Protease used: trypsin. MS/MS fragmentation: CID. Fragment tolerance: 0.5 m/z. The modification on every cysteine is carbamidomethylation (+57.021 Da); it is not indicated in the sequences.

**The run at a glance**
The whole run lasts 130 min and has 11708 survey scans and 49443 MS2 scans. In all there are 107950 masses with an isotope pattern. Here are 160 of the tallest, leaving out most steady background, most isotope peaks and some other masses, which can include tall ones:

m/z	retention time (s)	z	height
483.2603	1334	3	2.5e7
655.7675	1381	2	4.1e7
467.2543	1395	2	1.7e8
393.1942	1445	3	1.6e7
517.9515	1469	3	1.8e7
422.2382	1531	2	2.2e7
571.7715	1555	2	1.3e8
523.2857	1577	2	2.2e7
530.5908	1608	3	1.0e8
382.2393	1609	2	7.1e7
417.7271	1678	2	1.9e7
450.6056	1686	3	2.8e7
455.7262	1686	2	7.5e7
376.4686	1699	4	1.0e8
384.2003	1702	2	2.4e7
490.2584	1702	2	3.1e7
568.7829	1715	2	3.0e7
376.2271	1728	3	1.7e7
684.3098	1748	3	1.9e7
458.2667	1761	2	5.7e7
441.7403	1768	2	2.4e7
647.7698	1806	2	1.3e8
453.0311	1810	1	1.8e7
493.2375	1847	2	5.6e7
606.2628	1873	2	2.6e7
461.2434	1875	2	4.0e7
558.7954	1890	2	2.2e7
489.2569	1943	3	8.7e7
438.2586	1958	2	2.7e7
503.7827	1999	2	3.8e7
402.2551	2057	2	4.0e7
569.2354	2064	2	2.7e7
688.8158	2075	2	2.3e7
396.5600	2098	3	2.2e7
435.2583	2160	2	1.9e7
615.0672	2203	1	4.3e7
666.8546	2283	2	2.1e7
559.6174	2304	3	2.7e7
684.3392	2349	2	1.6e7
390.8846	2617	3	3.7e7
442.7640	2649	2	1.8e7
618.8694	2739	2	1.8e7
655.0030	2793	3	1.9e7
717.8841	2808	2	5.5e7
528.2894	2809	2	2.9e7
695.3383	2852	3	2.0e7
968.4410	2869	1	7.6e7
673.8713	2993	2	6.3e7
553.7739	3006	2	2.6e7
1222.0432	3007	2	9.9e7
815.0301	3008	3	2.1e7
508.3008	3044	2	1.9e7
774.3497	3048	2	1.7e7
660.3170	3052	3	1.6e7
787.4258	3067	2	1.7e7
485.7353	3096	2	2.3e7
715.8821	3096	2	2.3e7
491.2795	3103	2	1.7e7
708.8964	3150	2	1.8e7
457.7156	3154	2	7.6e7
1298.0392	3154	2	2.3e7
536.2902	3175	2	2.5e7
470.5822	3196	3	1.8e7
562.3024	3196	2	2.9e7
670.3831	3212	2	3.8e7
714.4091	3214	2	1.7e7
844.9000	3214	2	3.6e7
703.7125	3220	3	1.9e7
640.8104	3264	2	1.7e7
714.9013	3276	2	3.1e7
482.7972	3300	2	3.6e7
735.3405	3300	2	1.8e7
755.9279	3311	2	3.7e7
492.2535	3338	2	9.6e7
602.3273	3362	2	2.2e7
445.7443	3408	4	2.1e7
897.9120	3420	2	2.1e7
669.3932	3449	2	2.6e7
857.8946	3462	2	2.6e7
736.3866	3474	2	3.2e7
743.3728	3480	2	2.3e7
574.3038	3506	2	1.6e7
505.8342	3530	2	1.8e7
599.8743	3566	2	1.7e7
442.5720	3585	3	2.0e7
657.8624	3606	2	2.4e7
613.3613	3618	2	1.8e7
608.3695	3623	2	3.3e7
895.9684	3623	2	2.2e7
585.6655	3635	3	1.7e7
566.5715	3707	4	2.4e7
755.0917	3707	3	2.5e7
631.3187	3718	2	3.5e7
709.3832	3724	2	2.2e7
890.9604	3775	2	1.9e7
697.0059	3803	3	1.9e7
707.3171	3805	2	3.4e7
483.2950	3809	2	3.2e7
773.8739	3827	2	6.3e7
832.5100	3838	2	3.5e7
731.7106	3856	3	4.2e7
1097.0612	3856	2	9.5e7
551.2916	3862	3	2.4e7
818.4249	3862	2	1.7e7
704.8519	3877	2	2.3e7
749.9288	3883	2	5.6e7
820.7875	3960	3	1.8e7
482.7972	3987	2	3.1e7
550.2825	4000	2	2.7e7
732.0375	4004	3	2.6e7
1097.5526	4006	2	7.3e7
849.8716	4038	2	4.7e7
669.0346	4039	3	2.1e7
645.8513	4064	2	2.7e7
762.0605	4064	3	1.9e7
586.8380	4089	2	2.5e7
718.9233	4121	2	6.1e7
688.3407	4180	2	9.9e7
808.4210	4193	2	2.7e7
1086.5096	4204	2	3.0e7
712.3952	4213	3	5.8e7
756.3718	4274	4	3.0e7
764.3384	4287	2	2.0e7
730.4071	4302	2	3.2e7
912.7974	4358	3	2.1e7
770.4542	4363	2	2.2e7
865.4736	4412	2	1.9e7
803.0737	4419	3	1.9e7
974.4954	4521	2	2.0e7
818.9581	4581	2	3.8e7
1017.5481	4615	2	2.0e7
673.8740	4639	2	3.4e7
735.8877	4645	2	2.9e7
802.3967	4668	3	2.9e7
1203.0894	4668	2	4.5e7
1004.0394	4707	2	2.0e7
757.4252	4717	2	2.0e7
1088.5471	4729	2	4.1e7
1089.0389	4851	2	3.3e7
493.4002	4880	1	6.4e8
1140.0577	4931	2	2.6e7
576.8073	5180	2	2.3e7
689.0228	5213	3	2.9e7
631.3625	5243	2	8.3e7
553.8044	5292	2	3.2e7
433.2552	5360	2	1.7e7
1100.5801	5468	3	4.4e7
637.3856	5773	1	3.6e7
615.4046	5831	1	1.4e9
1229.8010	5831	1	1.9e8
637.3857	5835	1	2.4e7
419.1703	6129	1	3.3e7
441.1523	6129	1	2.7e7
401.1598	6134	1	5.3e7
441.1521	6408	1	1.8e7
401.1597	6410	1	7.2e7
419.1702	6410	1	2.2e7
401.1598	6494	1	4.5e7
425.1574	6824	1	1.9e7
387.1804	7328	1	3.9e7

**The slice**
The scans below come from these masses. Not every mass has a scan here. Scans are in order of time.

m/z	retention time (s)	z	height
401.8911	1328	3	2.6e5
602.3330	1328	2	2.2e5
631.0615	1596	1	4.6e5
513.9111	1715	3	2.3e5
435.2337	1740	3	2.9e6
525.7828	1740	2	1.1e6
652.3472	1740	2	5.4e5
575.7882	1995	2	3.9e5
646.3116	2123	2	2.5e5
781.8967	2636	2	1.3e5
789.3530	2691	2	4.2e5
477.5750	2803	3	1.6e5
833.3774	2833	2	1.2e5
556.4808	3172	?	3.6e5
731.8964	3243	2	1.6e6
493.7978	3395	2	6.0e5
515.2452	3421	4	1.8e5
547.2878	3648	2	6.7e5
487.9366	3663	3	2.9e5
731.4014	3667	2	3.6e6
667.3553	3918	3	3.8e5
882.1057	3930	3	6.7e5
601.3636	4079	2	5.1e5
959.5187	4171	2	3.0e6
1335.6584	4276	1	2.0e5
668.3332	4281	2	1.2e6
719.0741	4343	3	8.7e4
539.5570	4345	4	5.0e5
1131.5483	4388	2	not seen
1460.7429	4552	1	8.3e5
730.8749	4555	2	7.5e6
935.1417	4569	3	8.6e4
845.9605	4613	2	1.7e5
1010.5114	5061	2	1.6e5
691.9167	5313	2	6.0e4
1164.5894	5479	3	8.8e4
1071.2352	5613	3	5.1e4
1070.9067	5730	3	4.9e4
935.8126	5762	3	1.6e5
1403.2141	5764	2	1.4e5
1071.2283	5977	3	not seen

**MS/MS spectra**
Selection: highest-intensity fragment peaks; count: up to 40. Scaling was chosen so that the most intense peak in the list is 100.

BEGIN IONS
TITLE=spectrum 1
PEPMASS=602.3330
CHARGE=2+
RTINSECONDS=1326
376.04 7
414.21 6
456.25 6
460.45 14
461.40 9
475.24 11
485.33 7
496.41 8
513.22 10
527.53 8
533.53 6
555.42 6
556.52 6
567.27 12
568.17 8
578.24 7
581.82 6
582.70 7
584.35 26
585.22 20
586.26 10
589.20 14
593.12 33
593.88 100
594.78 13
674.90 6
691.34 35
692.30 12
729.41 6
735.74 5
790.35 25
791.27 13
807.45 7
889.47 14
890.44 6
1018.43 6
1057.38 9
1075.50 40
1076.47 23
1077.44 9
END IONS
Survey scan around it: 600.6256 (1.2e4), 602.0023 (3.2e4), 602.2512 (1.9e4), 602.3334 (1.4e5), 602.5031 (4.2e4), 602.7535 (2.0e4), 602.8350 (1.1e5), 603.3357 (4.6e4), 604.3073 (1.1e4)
Interpretation: KGEVVSEVTGAK
Est. probability: 0.99
Fragment matches:
m/z 1075.50: y11
m/z 691.34: y7
m/z 593.12: precursor-H2O++
m/z 790.35: y8
m/z 1076.47: y11 M+1
m/z 889.47: y9
m/z 791.27: y8 M+1
m/z 692.30: y7 M+1
m/z 475.24: y5
m/z 513.22: b5
m/z 376.04: y4
m/z 485.33: a5
m/z 414.21: b4
m/z 729.41: b7
m/z 1018.43: y10
m/z 890.44: y9 M+1

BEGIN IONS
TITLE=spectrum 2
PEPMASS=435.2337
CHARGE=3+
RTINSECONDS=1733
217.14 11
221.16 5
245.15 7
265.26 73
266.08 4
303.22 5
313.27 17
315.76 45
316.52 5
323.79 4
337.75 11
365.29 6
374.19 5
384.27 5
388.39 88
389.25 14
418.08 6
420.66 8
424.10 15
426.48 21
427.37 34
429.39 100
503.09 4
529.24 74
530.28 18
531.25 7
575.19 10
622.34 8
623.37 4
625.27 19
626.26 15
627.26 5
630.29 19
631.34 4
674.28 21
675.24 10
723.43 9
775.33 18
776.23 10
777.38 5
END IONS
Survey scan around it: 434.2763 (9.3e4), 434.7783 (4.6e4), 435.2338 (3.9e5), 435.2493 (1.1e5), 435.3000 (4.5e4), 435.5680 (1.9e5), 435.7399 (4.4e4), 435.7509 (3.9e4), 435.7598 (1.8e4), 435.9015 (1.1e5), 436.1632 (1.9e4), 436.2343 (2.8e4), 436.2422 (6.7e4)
Interpretation: KMIMAVTPEQR
Est. probability: 0.90
Fragment matches:
m/z 429.39: precursor-H2O+++
m/z 388.39: b7++
m/z 529.24: y4
m/z 265.26: y4++
m/z 315.76: y5++
m/z 674.28: b6
m/z 630.29: y5
m/z 530.28: y4 M+1
m/z 775.33: b7
m/z 337.75: b6++
m/z 675.24: b6 M+1
m/z 575.19: b5
m/z 776.23: b7 M+1
m/z 365.29: y6++
m/z 303.22: y2
m/z 631.34: y5 M+1

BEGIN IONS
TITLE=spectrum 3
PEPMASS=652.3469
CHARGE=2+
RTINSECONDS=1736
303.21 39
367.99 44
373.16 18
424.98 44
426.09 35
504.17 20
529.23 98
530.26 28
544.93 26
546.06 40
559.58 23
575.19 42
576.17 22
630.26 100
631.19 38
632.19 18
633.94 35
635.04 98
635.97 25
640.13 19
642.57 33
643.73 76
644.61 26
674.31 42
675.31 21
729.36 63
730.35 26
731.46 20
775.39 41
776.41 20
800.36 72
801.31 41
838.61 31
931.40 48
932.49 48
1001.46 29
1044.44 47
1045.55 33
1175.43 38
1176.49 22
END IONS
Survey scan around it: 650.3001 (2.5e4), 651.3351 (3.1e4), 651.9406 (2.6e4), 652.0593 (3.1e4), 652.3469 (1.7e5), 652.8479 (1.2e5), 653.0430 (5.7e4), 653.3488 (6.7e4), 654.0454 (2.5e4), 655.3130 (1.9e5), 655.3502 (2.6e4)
The same neutral mass as scan 2, in a different charge state and at about the same time. Shared peaks include scan 2's b5, b6, b7, y2, y4 and y5.
Interpretation: KMIMAVTPEQR
Est. probability: 0.99
Fragment matches:
m/z 630.26: y5
m/z 529.23: y4
m/z 800.36: y7
m/z 729.36: y6
m/z 931.40: y8
m/z 1044.44: y9
m/z 575.19: b5
m/z 674.31: b6
m/z 801.31: y7 M+1
m/z 775.39: b7
m/z 303.21: y2
m/z 1175.43: y10
m/z 631.19: y5 M+1
m/z 1045.55: y9 M+1
m/z 1001.46: b9
m/z 530.26: y4 M+1
m/z 730.35: y6 M+1
m/z 1176.49: y10 M+1
m/z 675.31: b6 M+1
m/z 504.17: b4
m/z 776.41: b7 M+1
m/z 373.16: b3

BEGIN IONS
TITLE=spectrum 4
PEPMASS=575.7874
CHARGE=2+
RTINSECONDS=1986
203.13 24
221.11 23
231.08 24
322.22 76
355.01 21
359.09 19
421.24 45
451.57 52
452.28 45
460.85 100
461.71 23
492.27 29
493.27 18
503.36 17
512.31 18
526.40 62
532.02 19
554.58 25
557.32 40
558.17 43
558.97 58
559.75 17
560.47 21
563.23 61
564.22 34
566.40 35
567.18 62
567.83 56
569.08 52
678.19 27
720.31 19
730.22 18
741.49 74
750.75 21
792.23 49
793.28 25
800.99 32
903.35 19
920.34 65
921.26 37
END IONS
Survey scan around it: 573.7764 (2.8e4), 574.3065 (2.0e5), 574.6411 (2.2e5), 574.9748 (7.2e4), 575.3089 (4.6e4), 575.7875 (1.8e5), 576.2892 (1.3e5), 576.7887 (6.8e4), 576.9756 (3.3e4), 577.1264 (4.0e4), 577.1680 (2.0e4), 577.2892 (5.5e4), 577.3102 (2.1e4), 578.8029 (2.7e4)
Interpretation: VMQNDAAVFR
Est. probability: 0.99
Fragment matches:
m/z 460.85: y8++
m/z 322.22: y2
m/z 920.34: y8
m/z 526.40: y9++
m/z 563.23: y5
m/z 792.23: y7
m/z 421.24: y3
m/z 921.26: y8 M+1
m/z 566.40: precursor-H2O++
m/z 492.27: y4
m/z 678.19: y6
m/z 793.28: y7 M+1
m/z 231.08: b2
m/z 203.13: a2
m/z 903.35: y8-NH3
m/z 359.09: b3
m/z 730.22: b7

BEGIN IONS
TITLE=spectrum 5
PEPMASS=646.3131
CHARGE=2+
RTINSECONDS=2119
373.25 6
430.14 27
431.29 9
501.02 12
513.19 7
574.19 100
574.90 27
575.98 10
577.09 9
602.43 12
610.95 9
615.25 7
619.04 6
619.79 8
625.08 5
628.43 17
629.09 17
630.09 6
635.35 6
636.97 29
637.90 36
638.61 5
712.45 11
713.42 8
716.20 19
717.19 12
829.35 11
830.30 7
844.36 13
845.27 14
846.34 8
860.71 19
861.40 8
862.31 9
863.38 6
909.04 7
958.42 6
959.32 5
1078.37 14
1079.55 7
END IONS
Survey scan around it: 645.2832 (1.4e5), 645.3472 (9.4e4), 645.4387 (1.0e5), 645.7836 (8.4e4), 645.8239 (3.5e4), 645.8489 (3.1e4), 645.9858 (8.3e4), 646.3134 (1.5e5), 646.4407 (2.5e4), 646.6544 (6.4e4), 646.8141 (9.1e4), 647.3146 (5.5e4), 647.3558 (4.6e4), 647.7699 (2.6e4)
Interpretation: GFEELNTAGPEK
Est. probability: 0.99
Fragment matches:
m/z 430.14: y4
m/z 716.20: y7
m/z 845.27: b8-NH3
m/z 844.36: b8-H2O
m/z 602.43: y6
m/z 501.02: y5
m/z 829.35: y8
m/z 862.31: b8
m/z 431.29: y4 M+1
m/z 846.34: b8-NH3 M+1
m/z 830.30: y8 M+1
m/z 373.25: y3
m/z 863.38: b8 M+1
m/z 958.42: y9

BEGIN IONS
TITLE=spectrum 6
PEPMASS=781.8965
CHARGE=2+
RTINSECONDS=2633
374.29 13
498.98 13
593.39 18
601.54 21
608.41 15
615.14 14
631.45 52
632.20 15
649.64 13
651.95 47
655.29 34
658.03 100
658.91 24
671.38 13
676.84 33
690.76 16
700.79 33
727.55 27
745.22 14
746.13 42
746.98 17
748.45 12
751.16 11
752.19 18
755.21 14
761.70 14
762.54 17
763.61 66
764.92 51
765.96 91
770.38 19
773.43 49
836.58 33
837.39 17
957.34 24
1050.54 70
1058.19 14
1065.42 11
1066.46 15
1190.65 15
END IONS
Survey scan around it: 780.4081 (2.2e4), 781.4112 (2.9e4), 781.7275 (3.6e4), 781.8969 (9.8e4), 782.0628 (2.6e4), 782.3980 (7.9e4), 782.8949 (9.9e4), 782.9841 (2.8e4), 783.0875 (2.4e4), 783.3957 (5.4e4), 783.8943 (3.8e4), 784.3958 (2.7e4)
Interpretation: FITHEVAFEDINK
Est. probability: 0.99
Fragment matches:
m/z 651.95: y11++ or b11++
m/z 836.58: y7
m/z 727.55: b6
m/z 601.54: y10++ or y5-NH3
m/z 837.39: y7 M+1
m/z 374.29: y3
m/z 748.45: y6-NH3

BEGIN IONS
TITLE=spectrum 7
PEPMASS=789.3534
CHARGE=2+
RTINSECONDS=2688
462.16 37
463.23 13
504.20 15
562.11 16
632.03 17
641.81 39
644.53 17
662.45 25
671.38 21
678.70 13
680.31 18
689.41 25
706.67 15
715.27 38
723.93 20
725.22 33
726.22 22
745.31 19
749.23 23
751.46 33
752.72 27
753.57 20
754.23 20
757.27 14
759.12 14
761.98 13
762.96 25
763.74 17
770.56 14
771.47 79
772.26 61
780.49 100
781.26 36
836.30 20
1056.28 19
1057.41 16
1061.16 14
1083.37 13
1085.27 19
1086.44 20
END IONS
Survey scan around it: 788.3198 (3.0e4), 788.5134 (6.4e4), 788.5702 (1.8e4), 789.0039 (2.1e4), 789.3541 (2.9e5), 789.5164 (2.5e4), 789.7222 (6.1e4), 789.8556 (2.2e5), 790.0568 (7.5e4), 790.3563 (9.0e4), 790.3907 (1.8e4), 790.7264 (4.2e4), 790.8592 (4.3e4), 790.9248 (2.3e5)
Interpretation: QYDN[+0.9840]GYSSSIKDSI
Est. probability: 0.90
Fragment matches:
m/z 780.49: precursor-H2O++
m/z 462.16: y4
m/z 725.22: y13++ or b6-NH3
m/z 662.45: y6
m/z 749.23: y7
m/z 836.30: y8
m/z 1056.28: y10
m/z 562.11: b5-NH3
m/z 1057.41: y10 M+1
m/z 504.20: b4-H2O
m/z 463.23: y4 M+1

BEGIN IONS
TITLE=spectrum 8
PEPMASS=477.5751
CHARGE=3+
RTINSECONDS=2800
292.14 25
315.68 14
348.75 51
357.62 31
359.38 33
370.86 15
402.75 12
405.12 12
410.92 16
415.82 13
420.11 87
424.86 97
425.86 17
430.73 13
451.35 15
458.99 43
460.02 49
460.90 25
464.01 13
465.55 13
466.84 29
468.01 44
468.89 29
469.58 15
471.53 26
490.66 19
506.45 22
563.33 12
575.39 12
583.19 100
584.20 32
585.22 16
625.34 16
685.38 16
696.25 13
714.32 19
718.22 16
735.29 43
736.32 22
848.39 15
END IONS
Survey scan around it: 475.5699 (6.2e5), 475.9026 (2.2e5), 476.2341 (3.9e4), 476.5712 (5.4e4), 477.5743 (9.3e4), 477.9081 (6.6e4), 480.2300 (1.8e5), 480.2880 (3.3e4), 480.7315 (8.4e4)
Interpretation: NKLESYIYNMR
Est. probability: 0.90
Fragment matches:
m/z 583.19: y4
m/z 424.86: b7++
m/z 420.11: y3
m/z 348.75: y5++
m/z 735.29: b6
m/z 584.20: y4 M+1
m/z 471.53: precursor-H2O+++
m/z 292.14: y4++
m/z 736.32: b6 M+1
m/z 506.45: b8++
m/z 848.39: b7
m/z 415.82: b7-H2O++
m/z 696.25: y5
m/z 563.33: b9++

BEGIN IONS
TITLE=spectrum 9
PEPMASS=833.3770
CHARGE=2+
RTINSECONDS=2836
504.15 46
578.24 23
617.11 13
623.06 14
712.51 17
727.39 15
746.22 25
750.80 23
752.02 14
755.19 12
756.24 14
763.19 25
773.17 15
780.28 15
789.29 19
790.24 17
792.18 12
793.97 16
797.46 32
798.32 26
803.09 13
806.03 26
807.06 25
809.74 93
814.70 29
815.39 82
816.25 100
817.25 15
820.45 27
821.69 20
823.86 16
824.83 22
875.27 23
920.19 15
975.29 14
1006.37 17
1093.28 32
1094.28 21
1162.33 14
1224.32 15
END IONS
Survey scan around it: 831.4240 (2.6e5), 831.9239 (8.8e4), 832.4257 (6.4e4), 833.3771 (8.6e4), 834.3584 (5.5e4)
Interpretation: ELAQMSMEEIDQNK
Est. probability: 0.99
Fragment matches:
m/z 504.15: y4
m/z 1093.28: y9
m/z 763.19: a7
m/z 746.22: y6
m/z 875.27: y7
m/z 1094.28: y9 M+1
m/z 1006.37: y8
m/z 920.19: b8
m/z 1224.32: y10
m/z 773.17: b7-H2O
m/z 1162.33: b10
m/z 617.11: y5

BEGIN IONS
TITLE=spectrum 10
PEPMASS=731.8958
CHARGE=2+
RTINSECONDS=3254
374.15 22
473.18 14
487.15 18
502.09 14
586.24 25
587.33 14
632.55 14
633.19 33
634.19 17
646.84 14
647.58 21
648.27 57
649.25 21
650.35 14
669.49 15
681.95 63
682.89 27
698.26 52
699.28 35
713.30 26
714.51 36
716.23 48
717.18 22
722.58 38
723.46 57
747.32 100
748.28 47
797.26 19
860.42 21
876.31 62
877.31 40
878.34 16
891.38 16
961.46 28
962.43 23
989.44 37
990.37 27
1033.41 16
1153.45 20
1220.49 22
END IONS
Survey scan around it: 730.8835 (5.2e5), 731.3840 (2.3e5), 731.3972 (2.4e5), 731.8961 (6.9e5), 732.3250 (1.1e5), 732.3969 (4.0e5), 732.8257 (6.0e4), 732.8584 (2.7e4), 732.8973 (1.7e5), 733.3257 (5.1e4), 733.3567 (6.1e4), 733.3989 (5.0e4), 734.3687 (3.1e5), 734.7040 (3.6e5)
Interpretation: GPEFATIVN[+0.9840]SVTVK
Est. probability: 0.50
Fragment matches:
m/z 747.32: y7
m/z 648.27: y6
m/z 698.26: b7-H2O
m/z 716.23: b7
m/z 748.28: y7 M+1
m/z 722.58: precursor-H2O++
m/z 961.46: y9
m/z 374.15: y7++
m/z 717.18: b7 M+1
m/z 649.25: y6 M+1
m/z 860.42: y8
m/z 797.26: b8-H2O
m/z 502.09: b5

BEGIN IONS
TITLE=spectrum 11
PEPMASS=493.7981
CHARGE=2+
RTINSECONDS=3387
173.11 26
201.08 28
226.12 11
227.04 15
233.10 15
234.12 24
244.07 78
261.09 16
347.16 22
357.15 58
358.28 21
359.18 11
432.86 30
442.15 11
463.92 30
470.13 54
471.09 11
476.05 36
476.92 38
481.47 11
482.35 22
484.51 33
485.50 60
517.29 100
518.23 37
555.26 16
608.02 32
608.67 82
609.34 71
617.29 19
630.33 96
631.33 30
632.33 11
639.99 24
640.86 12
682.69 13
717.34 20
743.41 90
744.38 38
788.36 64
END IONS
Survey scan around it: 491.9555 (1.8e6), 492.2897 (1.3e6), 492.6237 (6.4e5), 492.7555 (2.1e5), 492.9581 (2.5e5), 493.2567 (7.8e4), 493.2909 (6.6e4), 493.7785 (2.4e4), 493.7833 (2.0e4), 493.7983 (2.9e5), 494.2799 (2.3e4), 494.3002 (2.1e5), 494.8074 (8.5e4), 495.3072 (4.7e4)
Interpretation: KVDSSLIPK
Est. probability: 0.50
Not ruled out: NELVALLSK [0.10]
More than one peptide fits the precursor and some of the fragments.
Fragment matches, taking the likeliest candidate:
m/z 517.29: b5
m/z 630.33: b6
m/z 743.41: b7
m/z 244.07: y2
m/z 357.15: y3
m/z 470.13: y4
m/z 744.38: b7 M+1
m/z 518.23: b5 M+1
m/z 484.51: precursor-H2O++
m/z 631.33: b6 M+1
m/z 358.28: y3 M+1
m/z 227.04: y2-NH3
m/z 226.12: y2-H2O
m/z 471.09: y4 M+1

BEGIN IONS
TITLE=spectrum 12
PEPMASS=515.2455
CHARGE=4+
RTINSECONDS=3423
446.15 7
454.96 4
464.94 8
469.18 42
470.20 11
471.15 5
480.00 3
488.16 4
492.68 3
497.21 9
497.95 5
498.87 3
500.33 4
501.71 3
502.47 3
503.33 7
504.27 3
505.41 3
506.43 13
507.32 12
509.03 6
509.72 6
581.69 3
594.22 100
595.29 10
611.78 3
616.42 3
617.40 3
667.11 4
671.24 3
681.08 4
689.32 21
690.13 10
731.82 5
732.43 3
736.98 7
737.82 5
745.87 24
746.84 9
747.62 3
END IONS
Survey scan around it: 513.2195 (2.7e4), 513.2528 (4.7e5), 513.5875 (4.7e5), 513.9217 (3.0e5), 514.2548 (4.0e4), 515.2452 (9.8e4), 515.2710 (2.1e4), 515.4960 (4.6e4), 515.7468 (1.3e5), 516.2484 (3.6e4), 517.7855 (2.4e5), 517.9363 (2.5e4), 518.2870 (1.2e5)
Interpretation: CDFEDCHWLNIVPKPK
Est. probability: 0.95
Fragment matches:
m/z 469.18: y4
m/z 745.87: b11++
m/z 689.32: b10++
m/z 470.20: y4 M+1
m/z 667.11: b5

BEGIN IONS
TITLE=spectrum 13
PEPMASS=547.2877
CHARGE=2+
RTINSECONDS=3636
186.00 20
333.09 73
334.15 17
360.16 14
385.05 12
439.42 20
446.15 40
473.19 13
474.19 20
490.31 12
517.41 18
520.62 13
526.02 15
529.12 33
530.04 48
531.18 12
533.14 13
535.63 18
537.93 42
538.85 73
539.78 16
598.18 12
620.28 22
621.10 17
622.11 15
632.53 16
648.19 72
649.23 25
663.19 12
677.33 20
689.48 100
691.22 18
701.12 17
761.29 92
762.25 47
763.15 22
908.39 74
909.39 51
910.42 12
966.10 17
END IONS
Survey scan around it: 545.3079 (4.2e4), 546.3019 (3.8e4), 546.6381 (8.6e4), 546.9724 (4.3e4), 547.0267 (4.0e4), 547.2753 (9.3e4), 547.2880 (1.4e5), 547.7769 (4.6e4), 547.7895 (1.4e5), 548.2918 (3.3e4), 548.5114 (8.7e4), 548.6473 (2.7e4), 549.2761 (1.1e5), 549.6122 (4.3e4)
Interpretation: NAFISWIDK
Est. probability: 0.99
Fragment matches:
m/z 761.29: y6
m/z 908.39: y7
m/z 333.09: b3
m/z 648.19: y5
m/z 909.39: y7 M+1
m/z 762.25: y6 M+1
m/z 537.93: precursor-H2O++
m/z 446.15: b4
m/z 649.23: y5 M+1
m/z 186.00: b2
m/z 533.14: b5
m/z 490.31: y8++

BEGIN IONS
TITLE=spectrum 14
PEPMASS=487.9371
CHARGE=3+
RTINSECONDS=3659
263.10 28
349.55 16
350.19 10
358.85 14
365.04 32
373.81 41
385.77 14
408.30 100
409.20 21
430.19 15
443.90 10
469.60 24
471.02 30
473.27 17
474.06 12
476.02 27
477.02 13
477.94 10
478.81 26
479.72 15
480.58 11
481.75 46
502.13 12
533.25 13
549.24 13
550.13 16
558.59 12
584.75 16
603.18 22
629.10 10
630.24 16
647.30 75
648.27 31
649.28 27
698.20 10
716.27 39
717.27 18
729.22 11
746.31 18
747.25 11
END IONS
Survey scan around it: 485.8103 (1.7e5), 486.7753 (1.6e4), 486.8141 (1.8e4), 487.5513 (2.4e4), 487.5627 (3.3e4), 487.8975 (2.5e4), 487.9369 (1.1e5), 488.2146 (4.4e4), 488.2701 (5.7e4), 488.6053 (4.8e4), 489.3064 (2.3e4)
Interpretation: GPEFATIVNSVTVK
Est. probability: 0.90
Fragment matches:
m/z 408.30: b8++
m/z 647.30: y6
m/z 373.81: y7++
m/z 716.27: b7
m/z 648.27: y6 M+1
m/z 603.18: b6
m/z 746.31: y7
m/z 717.27: b7 M+1
m/z 630.24: y6-NH3
m/z 430.19: y8++
m/z 358.85: b7++
m/z 533.25: y5
m/z 502.13: b5
m/z 747.25: y7 M+1

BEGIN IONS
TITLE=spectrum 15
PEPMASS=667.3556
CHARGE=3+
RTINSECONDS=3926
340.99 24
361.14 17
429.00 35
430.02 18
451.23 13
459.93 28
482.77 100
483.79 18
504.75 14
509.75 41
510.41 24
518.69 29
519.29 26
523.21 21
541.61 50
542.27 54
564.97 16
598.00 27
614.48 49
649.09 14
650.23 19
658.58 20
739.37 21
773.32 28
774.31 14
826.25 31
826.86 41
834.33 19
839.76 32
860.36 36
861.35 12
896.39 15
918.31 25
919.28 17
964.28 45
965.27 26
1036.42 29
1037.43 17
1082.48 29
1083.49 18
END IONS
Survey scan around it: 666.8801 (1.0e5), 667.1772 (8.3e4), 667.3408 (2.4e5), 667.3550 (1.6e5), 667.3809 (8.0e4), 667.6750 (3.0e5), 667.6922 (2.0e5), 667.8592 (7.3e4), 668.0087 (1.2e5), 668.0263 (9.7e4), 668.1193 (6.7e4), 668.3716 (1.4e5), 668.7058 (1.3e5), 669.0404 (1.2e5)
Interpretation: GHSLFNYVPLVPSEEIAK
Est. probability: 0.90
Fragment matches:
m/z 541.61: y10++
m/z 614.48: b11++
m/z 860.36: y15++
m/z 826.25: b15-H2O++
m/z 1082.48: y10
m/z 773.32: y7
m/z 918.31: b8
m/z 1083.49: y10 M+1
m/z 919.28: b8 M+1
m/z 564.97: b10++
m/z 774.31: y7 M+1

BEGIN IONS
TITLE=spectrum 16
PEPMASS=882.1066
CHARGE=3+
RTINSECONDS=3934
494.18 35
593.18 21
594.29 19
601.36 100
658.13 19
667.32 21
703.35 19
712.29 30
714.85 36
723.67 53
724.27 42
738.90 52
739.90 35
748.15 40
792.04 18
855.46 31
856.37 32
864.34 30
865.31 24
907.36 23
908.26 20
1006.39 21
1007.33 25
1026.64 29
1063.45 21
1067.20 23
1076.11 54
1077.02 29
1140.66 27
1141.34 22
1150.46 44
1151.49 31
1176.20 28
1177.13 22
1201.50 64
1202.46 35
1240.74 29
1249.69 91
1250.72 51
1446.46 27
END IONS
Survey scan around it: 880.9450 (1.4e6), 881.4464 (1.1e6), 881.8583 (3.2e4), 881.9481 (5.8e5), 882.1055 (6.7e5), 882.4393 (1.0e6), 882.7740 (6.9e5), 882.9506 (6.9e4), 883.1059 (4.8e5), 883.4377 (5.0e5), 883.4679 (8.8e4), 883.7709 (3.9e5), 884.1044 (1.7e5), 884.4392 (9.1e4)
Interpretation: LHGGTPANFLDVGGSASENQVVEAFK
Est. probability: 0.90
Fragment matches:
m/z 1249.69: b25++
m/z 1076.11: b22++
m/z 738.90: b16-H2O++
m/z 1150.46: y10
m/z 748.15: b8 or b16++
m/z 494.18: y4
m/z 856.37: b18++
m/z 1151.49: y10 M+1
m/z 712.29: b15++ or y14++
m/z 1240.74: b25-H2O++
m/z 1026.64: b21++
m/z 1176.20: b24++
m/z 1140.66: y22++ or b23++
m/z 1067.20: b22-H2O++
m/z 1006.39: y19++
m/z 593.18: y5
m/z 1063.45: y9

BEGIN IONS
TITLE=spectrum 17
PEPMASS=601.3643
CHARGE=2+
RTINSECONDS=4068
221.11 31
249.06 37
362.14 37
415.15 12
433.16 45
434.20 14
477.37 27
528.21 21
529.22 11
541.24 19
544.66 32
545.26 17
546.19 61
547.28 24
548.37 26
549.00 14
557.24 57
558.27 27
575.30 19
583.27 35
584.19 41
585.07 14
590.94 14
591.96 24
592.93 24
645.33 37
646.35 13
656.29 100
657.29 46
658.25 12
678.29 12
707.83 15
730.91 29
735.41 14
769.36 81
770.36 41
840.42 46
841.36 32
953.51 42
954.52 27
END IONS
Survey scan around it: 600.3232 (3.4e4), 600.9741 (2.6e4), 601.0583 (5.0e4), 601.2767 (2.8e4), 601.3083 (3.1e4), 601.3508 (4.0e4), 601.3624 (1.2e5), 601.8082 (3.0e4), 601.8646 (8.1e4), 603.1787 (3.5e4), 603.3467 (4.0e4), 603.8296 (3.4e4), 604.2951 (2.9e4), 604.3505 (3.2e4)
Interpretation: TFLAIVPDVVK
Est. probability: 0.99
Fragment matches:
m/z 656.29: y6
m/z 769.36: y7
m/z 546.19: b5
m/z 557.24: y5
m/z 840.42: y8
m/z 657.29: y6 M+1
m/z 433.16: b4
m/z 953.51: y9
m/z 770.36: y7 M+1
m/z 362.14: b3
m/z 645.33: b6
m/z 249.06: b2
m/z 841.36: y8 M+1
m/z 221.11: a2
m/z 477.37: y9++
m/z 558.27: y5 M+1
m/z 954.52: y9 M+1
m/z 547.28: b5 M+1
m/z 528.21: b5-H2O
m/z 434.20: b4 M+1
m/z 646.35: b6 M+1
m/z 415.15: b4-H2O

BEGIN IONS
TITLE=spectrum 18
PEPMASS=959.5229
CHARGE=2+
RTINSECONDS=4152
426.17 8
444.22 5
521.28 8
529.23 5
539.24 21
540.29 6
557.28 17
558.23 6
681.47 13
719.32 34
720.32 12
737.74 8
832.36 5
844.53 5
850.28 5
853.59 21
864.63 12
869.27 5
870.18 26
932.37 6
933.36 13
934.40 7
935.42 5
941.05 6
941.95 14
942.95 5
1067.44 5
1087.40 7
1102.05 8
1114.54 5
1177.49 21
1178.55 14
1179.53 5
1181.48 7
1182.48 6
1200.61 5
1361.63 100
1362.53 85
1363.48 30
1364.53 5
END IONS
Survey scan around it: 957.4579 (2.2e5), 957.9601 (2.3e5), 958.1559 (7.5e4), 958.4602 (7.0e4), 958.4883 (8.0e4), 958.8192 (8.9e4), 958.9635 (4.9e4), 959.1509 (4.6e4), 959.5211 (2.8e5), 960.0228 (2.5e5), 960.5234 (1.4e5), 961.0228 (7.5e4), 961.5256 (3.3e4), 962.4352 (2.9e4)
Interpretation: VLSGSLPSPFTISQTDLR
Est. probability: 0.90
Fragment matches:
m/z 1361.63: y12
m/z 1362.53: y12 M+1
m/z 719.32: y6
m/z 1177.49: y10
m/z 539.24: b6-H2O
m/z 853.59: y16++
m/z 557.28: b6
m/z 1178.55: y10 M+1
m/z 933.36: y8
m/z 681.47: y12++
m/z 720.32: y6 M+1
m/z 426.17: b5-H2O
m/z 737.74: y13++
m/z 934.40: y8 M+1
m/z 1181.48: b12-H2O
m/z 540.29: b6-H2O M+1
m/z 558.23: b6 M+1
m/z 1182.48: b12-H2O M+1
m/z 444.22: b5
m/z 529.23: a6
m/z 832.36: y7

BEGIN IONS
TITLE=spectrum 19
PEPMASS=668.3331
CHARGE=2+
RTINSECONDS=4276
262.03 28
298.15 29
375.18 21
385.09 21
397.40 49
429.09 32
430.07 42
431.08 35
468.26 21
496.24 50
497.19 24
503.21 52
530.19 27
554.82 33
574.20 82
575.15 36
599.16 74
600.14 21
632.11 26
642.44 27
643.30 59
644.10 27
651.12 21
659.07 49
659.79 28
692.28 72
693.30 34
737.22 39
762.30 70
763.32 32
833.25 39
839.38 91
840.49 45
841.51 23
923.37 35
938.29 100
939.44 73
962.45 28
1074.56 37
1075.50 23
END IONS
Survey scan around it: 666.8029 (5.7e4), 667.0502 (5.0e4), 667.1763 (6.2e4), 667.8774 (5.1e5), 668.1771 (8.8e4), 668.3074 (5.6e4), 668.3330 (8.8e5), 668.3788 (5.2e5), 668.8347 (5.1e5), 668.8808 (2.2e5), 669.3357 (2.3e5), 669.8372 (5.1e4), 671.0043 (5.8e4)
Interpretation: IEGIWYAQLDQ
Est. probability: 0.99
Fragment matches:
m/z 574.20: y5
m/z 599.16: b5
m/z 762.30: b6
m/z 503.21: y4
m/z 659.07: precursor-H2O++
m/z 737.22: y6
m/z 833.25: b7
m/z 1074.56: b9
m/z 575.15: y5 M+1
m/z 923.37: y7
m/z 763.32: b6 M+1
m/z 262.03: y2
m/z 1075.50: b9 M+1
m/z 600.14: b5 M+1
m/z 375.18: y3
m/z 385.09: a4

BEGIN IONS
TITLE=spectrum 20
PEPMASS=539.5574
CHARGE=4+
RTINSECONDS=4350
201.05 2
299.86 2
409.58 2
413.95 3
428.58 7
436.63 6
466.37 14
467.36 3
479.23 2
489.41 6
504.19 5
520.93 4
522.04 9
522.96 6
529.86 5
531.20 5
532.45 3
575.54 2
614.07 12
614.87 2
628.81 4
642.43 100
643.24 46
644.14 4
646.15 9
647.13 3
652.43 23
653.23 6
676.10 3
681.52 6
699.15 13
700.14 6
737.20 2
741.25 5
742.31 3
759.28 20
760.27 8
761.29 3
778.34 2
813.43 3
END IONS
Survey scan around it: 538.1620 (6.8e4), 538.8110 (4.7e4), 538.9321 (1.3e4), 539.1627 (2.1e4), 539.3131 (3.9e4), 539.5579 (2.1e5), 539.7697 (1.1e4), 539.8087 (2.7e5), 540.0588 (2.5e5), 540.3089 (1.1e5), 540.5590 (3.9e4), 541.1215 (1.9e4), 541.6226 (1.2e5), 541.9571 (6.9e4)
Interpretation: LSACVDLLGGLVHGVIGHPLK
Est. probability: 0.99
Fragment matches:
m/z 642.43: y13++
m/z 652.43: y19+++
m/z 759.28: b7
m/z 466.37: y14+++
m/z 699.15: y14++
m/z 614.07: y12++
m/z 646.15: b6
m/z 760.27: b7 M+1
m/z 531.20: b5
m/z 741.25: b7-H2O
m/z 647.13: b6 M+1
m/z 742.31: b7-H2O M+1
m/z 201.05: b2

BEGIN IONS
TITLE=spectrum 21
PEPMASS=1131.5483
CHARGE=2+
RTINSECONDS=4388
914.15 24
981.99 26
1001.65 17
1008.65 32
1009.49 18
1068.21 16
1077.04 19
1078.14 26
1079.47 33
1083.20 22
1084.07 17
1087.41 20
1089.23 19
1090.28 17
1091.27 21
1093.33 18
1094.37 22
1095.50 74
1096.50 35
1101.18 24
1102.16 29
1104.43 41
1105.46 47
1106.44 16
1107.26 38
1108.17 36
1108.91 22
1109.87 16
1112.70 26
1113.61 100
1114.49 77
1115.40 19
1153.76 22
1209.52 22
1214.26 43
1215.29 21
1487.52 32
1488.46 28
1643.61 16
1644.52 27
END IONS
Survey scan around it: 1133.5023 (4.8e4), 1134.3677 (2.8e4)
Interpretation: FLDEIGVDYDEQDTYVVIK with an M+1 precursor
Est. probability: 0.60
Fragment matches:
m/z 1487.52: y12
m/z 1488.46: y12 M+1
m/z 1209.52: y10
m/z 1094.37: y9
m/z 1643.61: y14

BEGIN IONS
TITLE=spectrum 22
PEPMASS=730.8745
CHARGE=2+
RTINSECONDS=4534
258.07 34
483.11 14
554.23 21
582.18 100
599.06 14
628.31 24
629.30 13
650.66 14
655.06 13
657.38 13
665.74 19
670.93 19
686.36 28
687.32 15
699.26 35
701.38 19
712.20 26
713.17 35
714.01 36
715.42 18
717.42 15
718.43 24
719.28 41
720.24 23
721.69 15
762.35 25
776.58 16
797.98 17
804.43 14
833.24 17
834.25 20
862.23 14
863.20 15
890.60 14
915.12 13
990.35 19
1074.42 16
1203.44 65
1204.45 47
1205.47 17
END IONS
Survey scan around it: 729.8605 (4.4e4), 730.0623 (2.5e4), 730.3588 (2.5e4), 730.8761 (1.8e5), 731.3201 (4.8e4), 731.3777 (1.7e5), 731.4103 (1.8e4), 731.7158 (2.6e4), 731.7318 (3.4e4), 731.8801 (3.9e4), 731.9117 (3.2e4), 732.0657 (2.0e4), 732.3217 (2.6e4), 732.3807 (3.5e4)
Interpretation: IEGIWYAQLEPAA
Est. probability: 0.90
Fragment matches:
m/z 1203.44: b10
m/z 1204.45: b10 M+1
m/z 699.26: y7
m/z 258.07: y3
m/z 762.35: b6
m/z 628.31: y6
m/z 833.24: b7
m/z 1074.42: b9
m/z 721.69: precursor-H2O++
m/z 862.23: y8
m/z 599.06: b5
m/z 629.30: y6 M+1

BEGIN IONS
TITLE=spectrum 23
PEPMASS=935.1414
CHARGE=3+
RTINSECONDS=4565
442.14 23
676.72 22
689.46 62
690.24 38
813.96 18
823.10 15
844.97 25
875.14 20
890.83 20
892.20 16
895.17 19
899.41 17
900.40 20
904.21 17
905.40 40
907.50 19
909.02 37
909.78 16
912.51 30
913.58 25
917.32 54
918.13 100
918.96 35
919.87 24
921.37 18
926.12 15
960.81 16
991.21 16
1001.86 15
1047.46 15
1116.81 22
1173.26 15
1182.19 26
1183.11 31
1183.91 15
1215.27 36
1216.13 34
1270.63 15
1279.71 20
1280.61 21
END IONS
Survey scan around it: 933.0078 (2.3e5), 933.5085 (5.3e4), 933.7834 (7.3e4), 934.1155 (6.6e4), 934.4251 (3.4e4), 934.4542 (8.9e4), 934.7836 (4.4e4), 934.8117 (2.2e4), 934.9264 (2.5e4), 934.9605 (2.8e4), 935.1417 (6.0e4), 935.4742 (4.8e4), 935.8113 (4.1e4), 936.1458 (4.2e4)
Interpretation: unknown

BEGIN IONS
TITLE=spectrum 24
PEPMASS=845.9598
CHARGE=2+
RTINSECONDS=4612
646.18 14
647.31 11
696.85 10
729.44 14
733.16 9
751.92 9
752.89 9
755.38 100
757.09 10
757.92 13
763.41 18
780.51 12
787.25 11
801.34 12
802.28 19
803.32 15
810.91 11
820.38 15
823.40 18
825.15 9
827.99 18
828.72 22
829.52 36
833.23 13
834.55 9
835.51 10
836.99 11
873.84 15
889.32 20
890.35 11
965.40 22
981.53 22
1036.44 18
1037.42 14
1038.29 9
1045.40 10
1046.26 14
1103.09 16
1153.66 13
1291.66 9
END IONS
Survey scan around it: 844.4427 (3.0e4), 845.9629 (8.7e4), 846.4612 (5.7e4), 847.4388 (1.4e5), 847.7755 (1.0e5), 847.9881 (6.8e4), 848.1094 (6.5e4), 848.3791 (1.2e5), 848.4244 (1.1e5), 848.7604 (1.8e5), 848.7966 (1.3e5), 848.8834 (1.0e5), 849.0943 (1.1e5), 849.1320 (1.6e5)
Interpretation: NEGVAAIFSGVSATVLR
Est. probability: 0.90
Fragment matches:
m/z 889.32: y9 or b9
m/z 802.28: b8 or y8
m/z 1036.44: y10
m/z 646.18: y6 or y13++
m/z 1037.42: y10 M+1
m/z 836.99: precursor-H2O++
m/z 1045.40: b11
m/z 1291.66: y13

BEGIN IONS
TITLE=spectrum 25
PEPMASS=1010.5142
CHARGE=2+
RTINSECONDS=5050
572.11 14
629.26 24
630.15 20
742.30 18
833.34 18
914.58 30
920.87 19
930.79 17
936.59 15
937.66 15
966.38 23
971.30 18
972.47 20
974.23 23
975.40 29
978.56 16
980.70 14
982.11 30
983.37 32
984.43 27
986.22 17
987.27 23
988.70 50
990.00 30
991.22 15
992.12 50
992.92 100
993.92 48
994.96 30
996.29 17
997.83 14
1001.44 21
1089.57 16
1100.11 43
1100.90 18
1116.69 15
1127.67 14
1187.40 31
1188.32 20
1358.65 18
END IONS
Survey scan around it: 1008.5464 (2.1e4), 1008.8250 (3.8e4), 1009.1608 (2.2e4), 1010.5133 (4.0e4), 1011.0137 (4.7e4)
Interpretation: YLDSLAGLWSTALGGNEPR
Est. probability: 0.90
Fragment matches:
m/z 1187.40: y11
m/z 629.26: y6
m/z 1188.32: y11 M+1
m/z 742.30: y7
m/z 833.34: b8
m/z 572.11: y5

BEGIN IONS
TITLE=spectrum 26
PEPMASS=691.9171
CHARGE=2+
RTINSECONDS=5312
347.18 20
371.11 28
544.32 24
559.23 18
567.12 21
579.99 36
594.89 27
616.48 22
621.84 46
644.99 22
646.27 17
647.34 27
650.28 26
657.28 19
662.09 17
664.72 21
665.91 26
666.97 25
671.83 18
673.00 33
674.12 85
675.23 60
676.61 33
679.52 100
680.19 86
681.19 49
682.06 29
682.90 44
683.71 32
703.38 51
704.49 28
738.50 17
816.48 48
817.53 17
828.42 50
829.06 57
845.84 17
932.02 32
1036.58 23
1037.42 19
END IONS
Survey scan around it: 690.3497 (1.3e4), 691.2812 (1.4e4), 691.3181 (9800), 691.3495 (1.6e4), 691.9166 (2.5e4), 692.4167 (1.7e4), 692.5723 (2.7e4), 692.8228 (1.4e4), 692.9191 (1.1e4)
Interpretation: [-17.0265]-QIATGLLGSVISIK
Est. probability: 0.99
Fragment matches:
m/z 680.19: b7
m/z 703.38: y7
m/z 681.19: b7 M+1
m/z 816.48: y8
m/z 682.90: precursor-H2O++
m/z 579.99: y12++
m/z 704.49: y7 M+1
m/z 544.32: y11++
m/z 1036.58: b11
m/z 567.12: b6
m/z 347.18: y3
m/z 1037.42: b11 M+1
m/z 559.23: y5
m/z 646.27: y6
m/z 817.53: y8 M+1

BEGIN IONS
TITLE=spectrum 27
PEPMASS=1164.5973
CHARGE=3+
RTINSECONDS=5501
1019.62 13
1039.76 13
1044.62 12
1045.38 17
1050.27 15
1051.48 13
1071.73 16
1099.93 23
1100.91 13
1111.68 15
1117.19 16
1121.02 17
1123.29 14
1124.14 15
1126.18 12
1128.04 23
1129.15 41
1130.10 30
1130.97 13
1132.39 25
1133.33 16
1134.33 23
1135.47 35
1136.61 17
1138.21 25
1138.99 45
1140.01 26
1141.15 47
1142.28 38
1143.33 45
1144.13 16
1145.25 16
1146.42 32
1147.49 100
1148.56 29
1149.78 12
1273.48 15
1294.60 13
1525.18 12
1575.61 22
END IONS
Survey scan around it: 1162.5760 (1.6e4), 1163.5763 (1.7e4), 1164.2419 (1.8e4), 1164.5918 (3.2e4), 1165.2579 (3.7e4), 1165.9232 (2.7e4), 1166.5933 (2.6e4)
Interpretation: YRPAVPILSVVVPVLSTDSFDWTCTDETPAR
Est. probability: 0.60
Fragment matches:
m/z 1099.93: y19++
m/z 1575.61: b28++
m/z 1050.27: y9
m/z 1294.60: b12

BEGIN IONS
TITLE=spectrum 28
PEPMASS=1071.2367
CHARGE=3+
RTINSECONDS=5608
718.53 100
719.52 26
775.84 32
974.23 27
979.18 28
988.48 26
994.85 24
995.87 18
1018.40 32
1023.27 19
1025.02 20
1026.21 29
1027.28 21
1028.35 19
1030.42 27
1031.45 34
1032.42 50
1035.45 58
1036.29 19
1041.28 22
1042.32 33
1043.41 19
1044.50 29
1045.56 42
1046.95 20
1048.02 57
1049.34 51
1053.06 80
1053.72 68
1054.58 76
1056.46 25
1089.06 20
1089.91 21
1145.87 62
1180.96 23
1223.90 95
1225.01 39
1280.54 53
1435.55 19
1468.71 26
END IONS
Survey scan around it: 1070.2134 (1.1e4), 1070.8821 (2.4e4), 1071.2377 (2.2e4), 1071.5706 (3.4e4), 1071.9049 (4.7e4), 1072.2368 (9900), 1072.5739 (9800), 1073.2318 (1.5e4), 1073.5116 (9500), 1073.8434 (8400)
Interpretation: NGGPVDIIGVLDN[+0.9840]GLLIDPHDQQSIADALLK
Est. probability: 0.80
Fragment matches:
m/z 718.53: b15++
m/z 1223.90: y23++
m/z 1145.87: y21++
m/z 1035.45: b11
m/z 1280.54: y24++
m/z 1031.45: y19++
m/z 974.23: y18++
m/z 1089.06: y20++
m/z 1036.29: b11 M+1

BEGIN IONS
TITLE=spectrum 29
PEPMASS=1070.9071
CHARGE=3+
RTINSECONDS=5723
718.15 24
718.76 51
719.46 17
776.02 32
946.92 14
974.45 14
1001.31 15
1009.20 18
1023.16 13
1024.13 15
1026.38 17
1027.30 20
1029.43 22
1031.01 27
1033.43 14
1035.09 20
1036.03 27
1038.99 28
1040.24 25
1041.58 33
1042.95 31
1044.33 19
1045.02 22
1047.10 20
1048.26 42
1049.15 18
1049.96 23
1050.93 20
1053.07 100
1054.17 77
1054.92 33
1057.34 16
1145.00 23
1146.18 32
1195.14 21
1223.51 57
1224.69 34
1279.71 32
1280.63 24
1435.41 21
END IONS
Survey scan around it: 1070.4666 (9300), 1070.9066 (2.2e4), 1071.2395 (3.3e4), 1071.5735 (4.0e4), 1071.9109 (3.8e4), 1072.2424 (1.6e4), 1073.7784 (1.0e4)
Interpretation: NGGPVDIIGVLDNGLLIDPHDQQSIADALLK
Est. probability: 0.90
Fragment matches:
m/z 1223.51: y23++
m/z 1279.71: y24++
m/z 1031.01: y19++
m/z 718.15: y13++ or b15++
m/z 1145.00: y21++
m/z 1435.41: y13

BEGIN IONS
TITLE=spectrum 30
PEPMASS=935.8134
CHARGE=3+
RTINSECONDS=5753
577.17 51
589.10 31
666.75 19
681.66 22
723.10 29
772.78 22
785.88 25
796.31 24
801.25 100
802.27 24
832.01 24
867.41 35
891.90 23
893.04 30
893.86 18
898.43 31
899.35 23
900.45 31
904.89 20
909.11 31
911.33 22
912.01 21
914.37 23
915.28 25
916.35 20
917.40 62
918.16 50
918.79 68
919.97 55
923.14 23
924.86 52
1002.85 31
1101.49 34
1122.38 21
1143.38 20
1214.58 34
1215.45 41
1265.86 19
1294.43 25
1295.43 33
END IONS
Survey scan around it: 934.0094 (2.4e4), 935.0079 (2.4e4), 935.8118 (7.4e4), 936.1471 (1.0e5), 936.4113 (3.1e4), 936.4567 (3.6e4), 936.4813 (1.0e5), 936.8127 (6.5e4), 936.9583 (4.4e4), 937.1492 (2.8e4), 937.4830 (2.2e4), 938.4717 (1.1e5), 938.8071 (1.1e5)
Interpretation: SSADPGLQILDYALFANDLPSEIVEK
Est. probability: 0.60
Fragment matches:
m/z 801.25: y7
m/z 1214.58: y11
m/z 1002.85: b19++
m/z 723.10: b14++
m/z 802.27: y7 M+1
m/z 796.31: b15++
m/z 832.01: b16++
m/z 914.37: y8
m/z 681.66: y12++
m/z 1143.38: y10
m/z 1265.86: b24++
m/z 666.75: b13++

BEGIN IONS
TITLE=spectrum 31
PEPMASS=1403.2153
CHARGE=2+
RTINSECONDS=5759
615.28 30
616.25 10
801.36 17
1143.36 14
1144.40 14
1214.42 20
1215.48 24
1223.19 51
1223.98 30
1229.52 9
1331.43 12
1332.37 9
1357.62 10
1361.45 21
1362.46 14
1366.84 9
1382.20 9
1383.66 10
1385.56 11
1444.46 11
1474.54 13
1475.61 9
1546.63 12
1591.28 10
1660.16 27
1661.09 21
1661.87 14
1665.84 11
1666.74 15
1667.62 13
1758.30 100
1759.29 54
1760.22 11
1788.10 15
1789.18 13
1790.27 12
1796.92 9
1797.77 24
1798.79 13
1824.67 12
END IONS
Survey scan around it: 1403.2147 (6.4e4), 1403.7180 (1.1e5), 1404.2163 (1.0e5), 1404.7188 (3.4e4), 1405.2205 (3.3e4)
Interpretation: SSADPGLQILDYALFANDLPSEIVEK
Est. probability: 0.60
Fragment matches:
m/z 1223.19: y22++
m/z 1361.45: y12
m/z 1214.42: y11
m/z 801.36: y7
m/z 1362.46: y12 M+1
m/z 1143.36: y10
m/z 1474.54: y13
m/z 1331.43: b13
m/z 1444.46: b14
m/z 1475.61: y13 M+1
m/z 1332.37: b13 M+1

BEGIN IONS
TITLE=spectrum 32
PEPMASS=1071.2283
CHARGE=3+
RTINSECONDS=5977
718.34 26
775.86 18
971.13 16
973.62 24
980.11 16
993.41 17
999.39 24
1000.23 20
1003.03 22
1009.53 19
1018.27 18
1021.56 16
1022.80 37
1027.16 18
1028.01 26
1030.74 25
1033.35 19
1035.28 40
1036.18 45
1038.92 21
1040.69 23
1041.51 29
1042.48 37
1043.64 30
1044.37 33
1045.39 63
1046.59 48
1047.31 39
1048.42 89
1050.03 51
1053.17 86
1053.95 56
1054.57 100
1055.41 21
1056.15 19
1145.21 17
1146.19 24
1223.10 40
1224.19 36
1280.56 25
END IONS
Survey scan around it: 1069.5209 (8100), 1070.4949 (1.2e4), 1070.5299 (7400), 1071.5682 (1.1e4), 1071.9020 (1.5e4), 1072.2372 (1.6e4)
Interpretation: N[+0.9840]GGPVDIIGVLDNGLLIDPHDQQSIADALLK
Est. probability: 0.35
Fragment matches:
m/z 1223.10: y23++
m/z 718.34: b15++ or y13++
m/z 775.86: y14++
m/z 1145.21: y21++

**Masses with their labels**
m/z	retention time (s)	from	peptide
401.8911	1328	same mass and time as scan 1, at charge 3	KGEVVSEVTGAK
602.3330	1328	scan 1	KGEVVSEVTGAK
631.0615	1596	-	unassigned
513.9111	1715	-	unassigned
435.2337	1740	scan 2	KMIMAVTPEQR
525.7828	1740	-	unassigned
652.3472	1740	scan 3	KMIMAVTPEQR
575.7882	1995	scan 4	VMQNDAAVFR
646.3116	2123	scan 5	GFEELNTAGPEK
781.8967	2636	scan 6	FITHEVAFEDINK
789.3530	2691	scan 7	QYDN[+0.9840]GYSSSIKDSI
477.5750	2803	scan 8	NKLESYIYNMR
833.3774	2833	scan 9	ELAQMSMEEIDQNK
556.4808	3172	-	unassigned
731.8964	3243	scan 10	GPEFATIVN[+0.9840]SVTVK (uncertain)
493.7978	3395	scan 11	KVDSSLIPK (only a guess)
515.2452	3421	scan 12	CDFEDCHWLNIVPKPK
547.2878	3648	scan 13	NAFISWIDK
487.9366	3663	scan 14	GPEFATIVNSVTVK
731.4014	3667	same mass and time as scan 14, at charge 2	GPEFATIVNSVTVK
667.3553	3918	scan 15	GHSLFNYVPLVPSEEIAK
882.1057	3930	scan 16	LHGGTPANFLDVGGSASENQVVEAFK
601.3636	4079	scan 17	TFLAIVPDVVK
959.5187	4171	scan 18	VLSGSLPSPFTISQTDLR
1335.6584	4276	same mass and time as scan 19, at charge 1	IEGIWYAQLDQ
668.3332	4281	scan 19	IEGIWYAQLDQ
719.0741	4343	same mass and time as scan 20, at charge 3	LSACVDLLGGLVHGVIGHPLK
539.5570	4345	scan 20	LSACVDLLGGLVHGVIGHPLK
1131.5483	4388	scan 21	FLDEIGVDYDEQDTYVVIK with an M+1 precursor (uncertain)
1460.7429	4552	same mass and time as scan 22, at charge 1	IEGIWYAQLEPAA
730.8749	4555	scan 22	IEGIWYAQLEPAA
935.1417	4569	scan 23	unassigned
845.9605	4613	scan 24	NEGVAAIFSGVSATVLR
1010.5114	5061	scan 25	YLDSLAGLWSTALGGNEPR
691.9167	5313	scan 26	[-17.0265]-QIATGLLGSVISIK
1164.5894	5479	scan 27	YRPAVPILSVVVPVLSTDSFDWTCTDETPAR (uncertain)
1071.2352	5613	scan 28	NGGPVDIIGVLDN[+0.9840]GLLIDPHDQQSIADALLK (uncertain)
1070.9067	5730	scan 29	NGGPVDIIGVLDNGLLIDPHDQQSIADALLK
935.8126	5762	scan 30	SSADPGLQILDYALFANDLPSEIVEK (uncertain)
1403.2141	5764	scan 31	SSADPGLQILDYALFANDLPSEIVEK (uncertain)
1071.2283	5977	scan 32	N[+0.9840]GGPVDIIGVLDNGLLIDPHDQQSIADALLK (only a guess)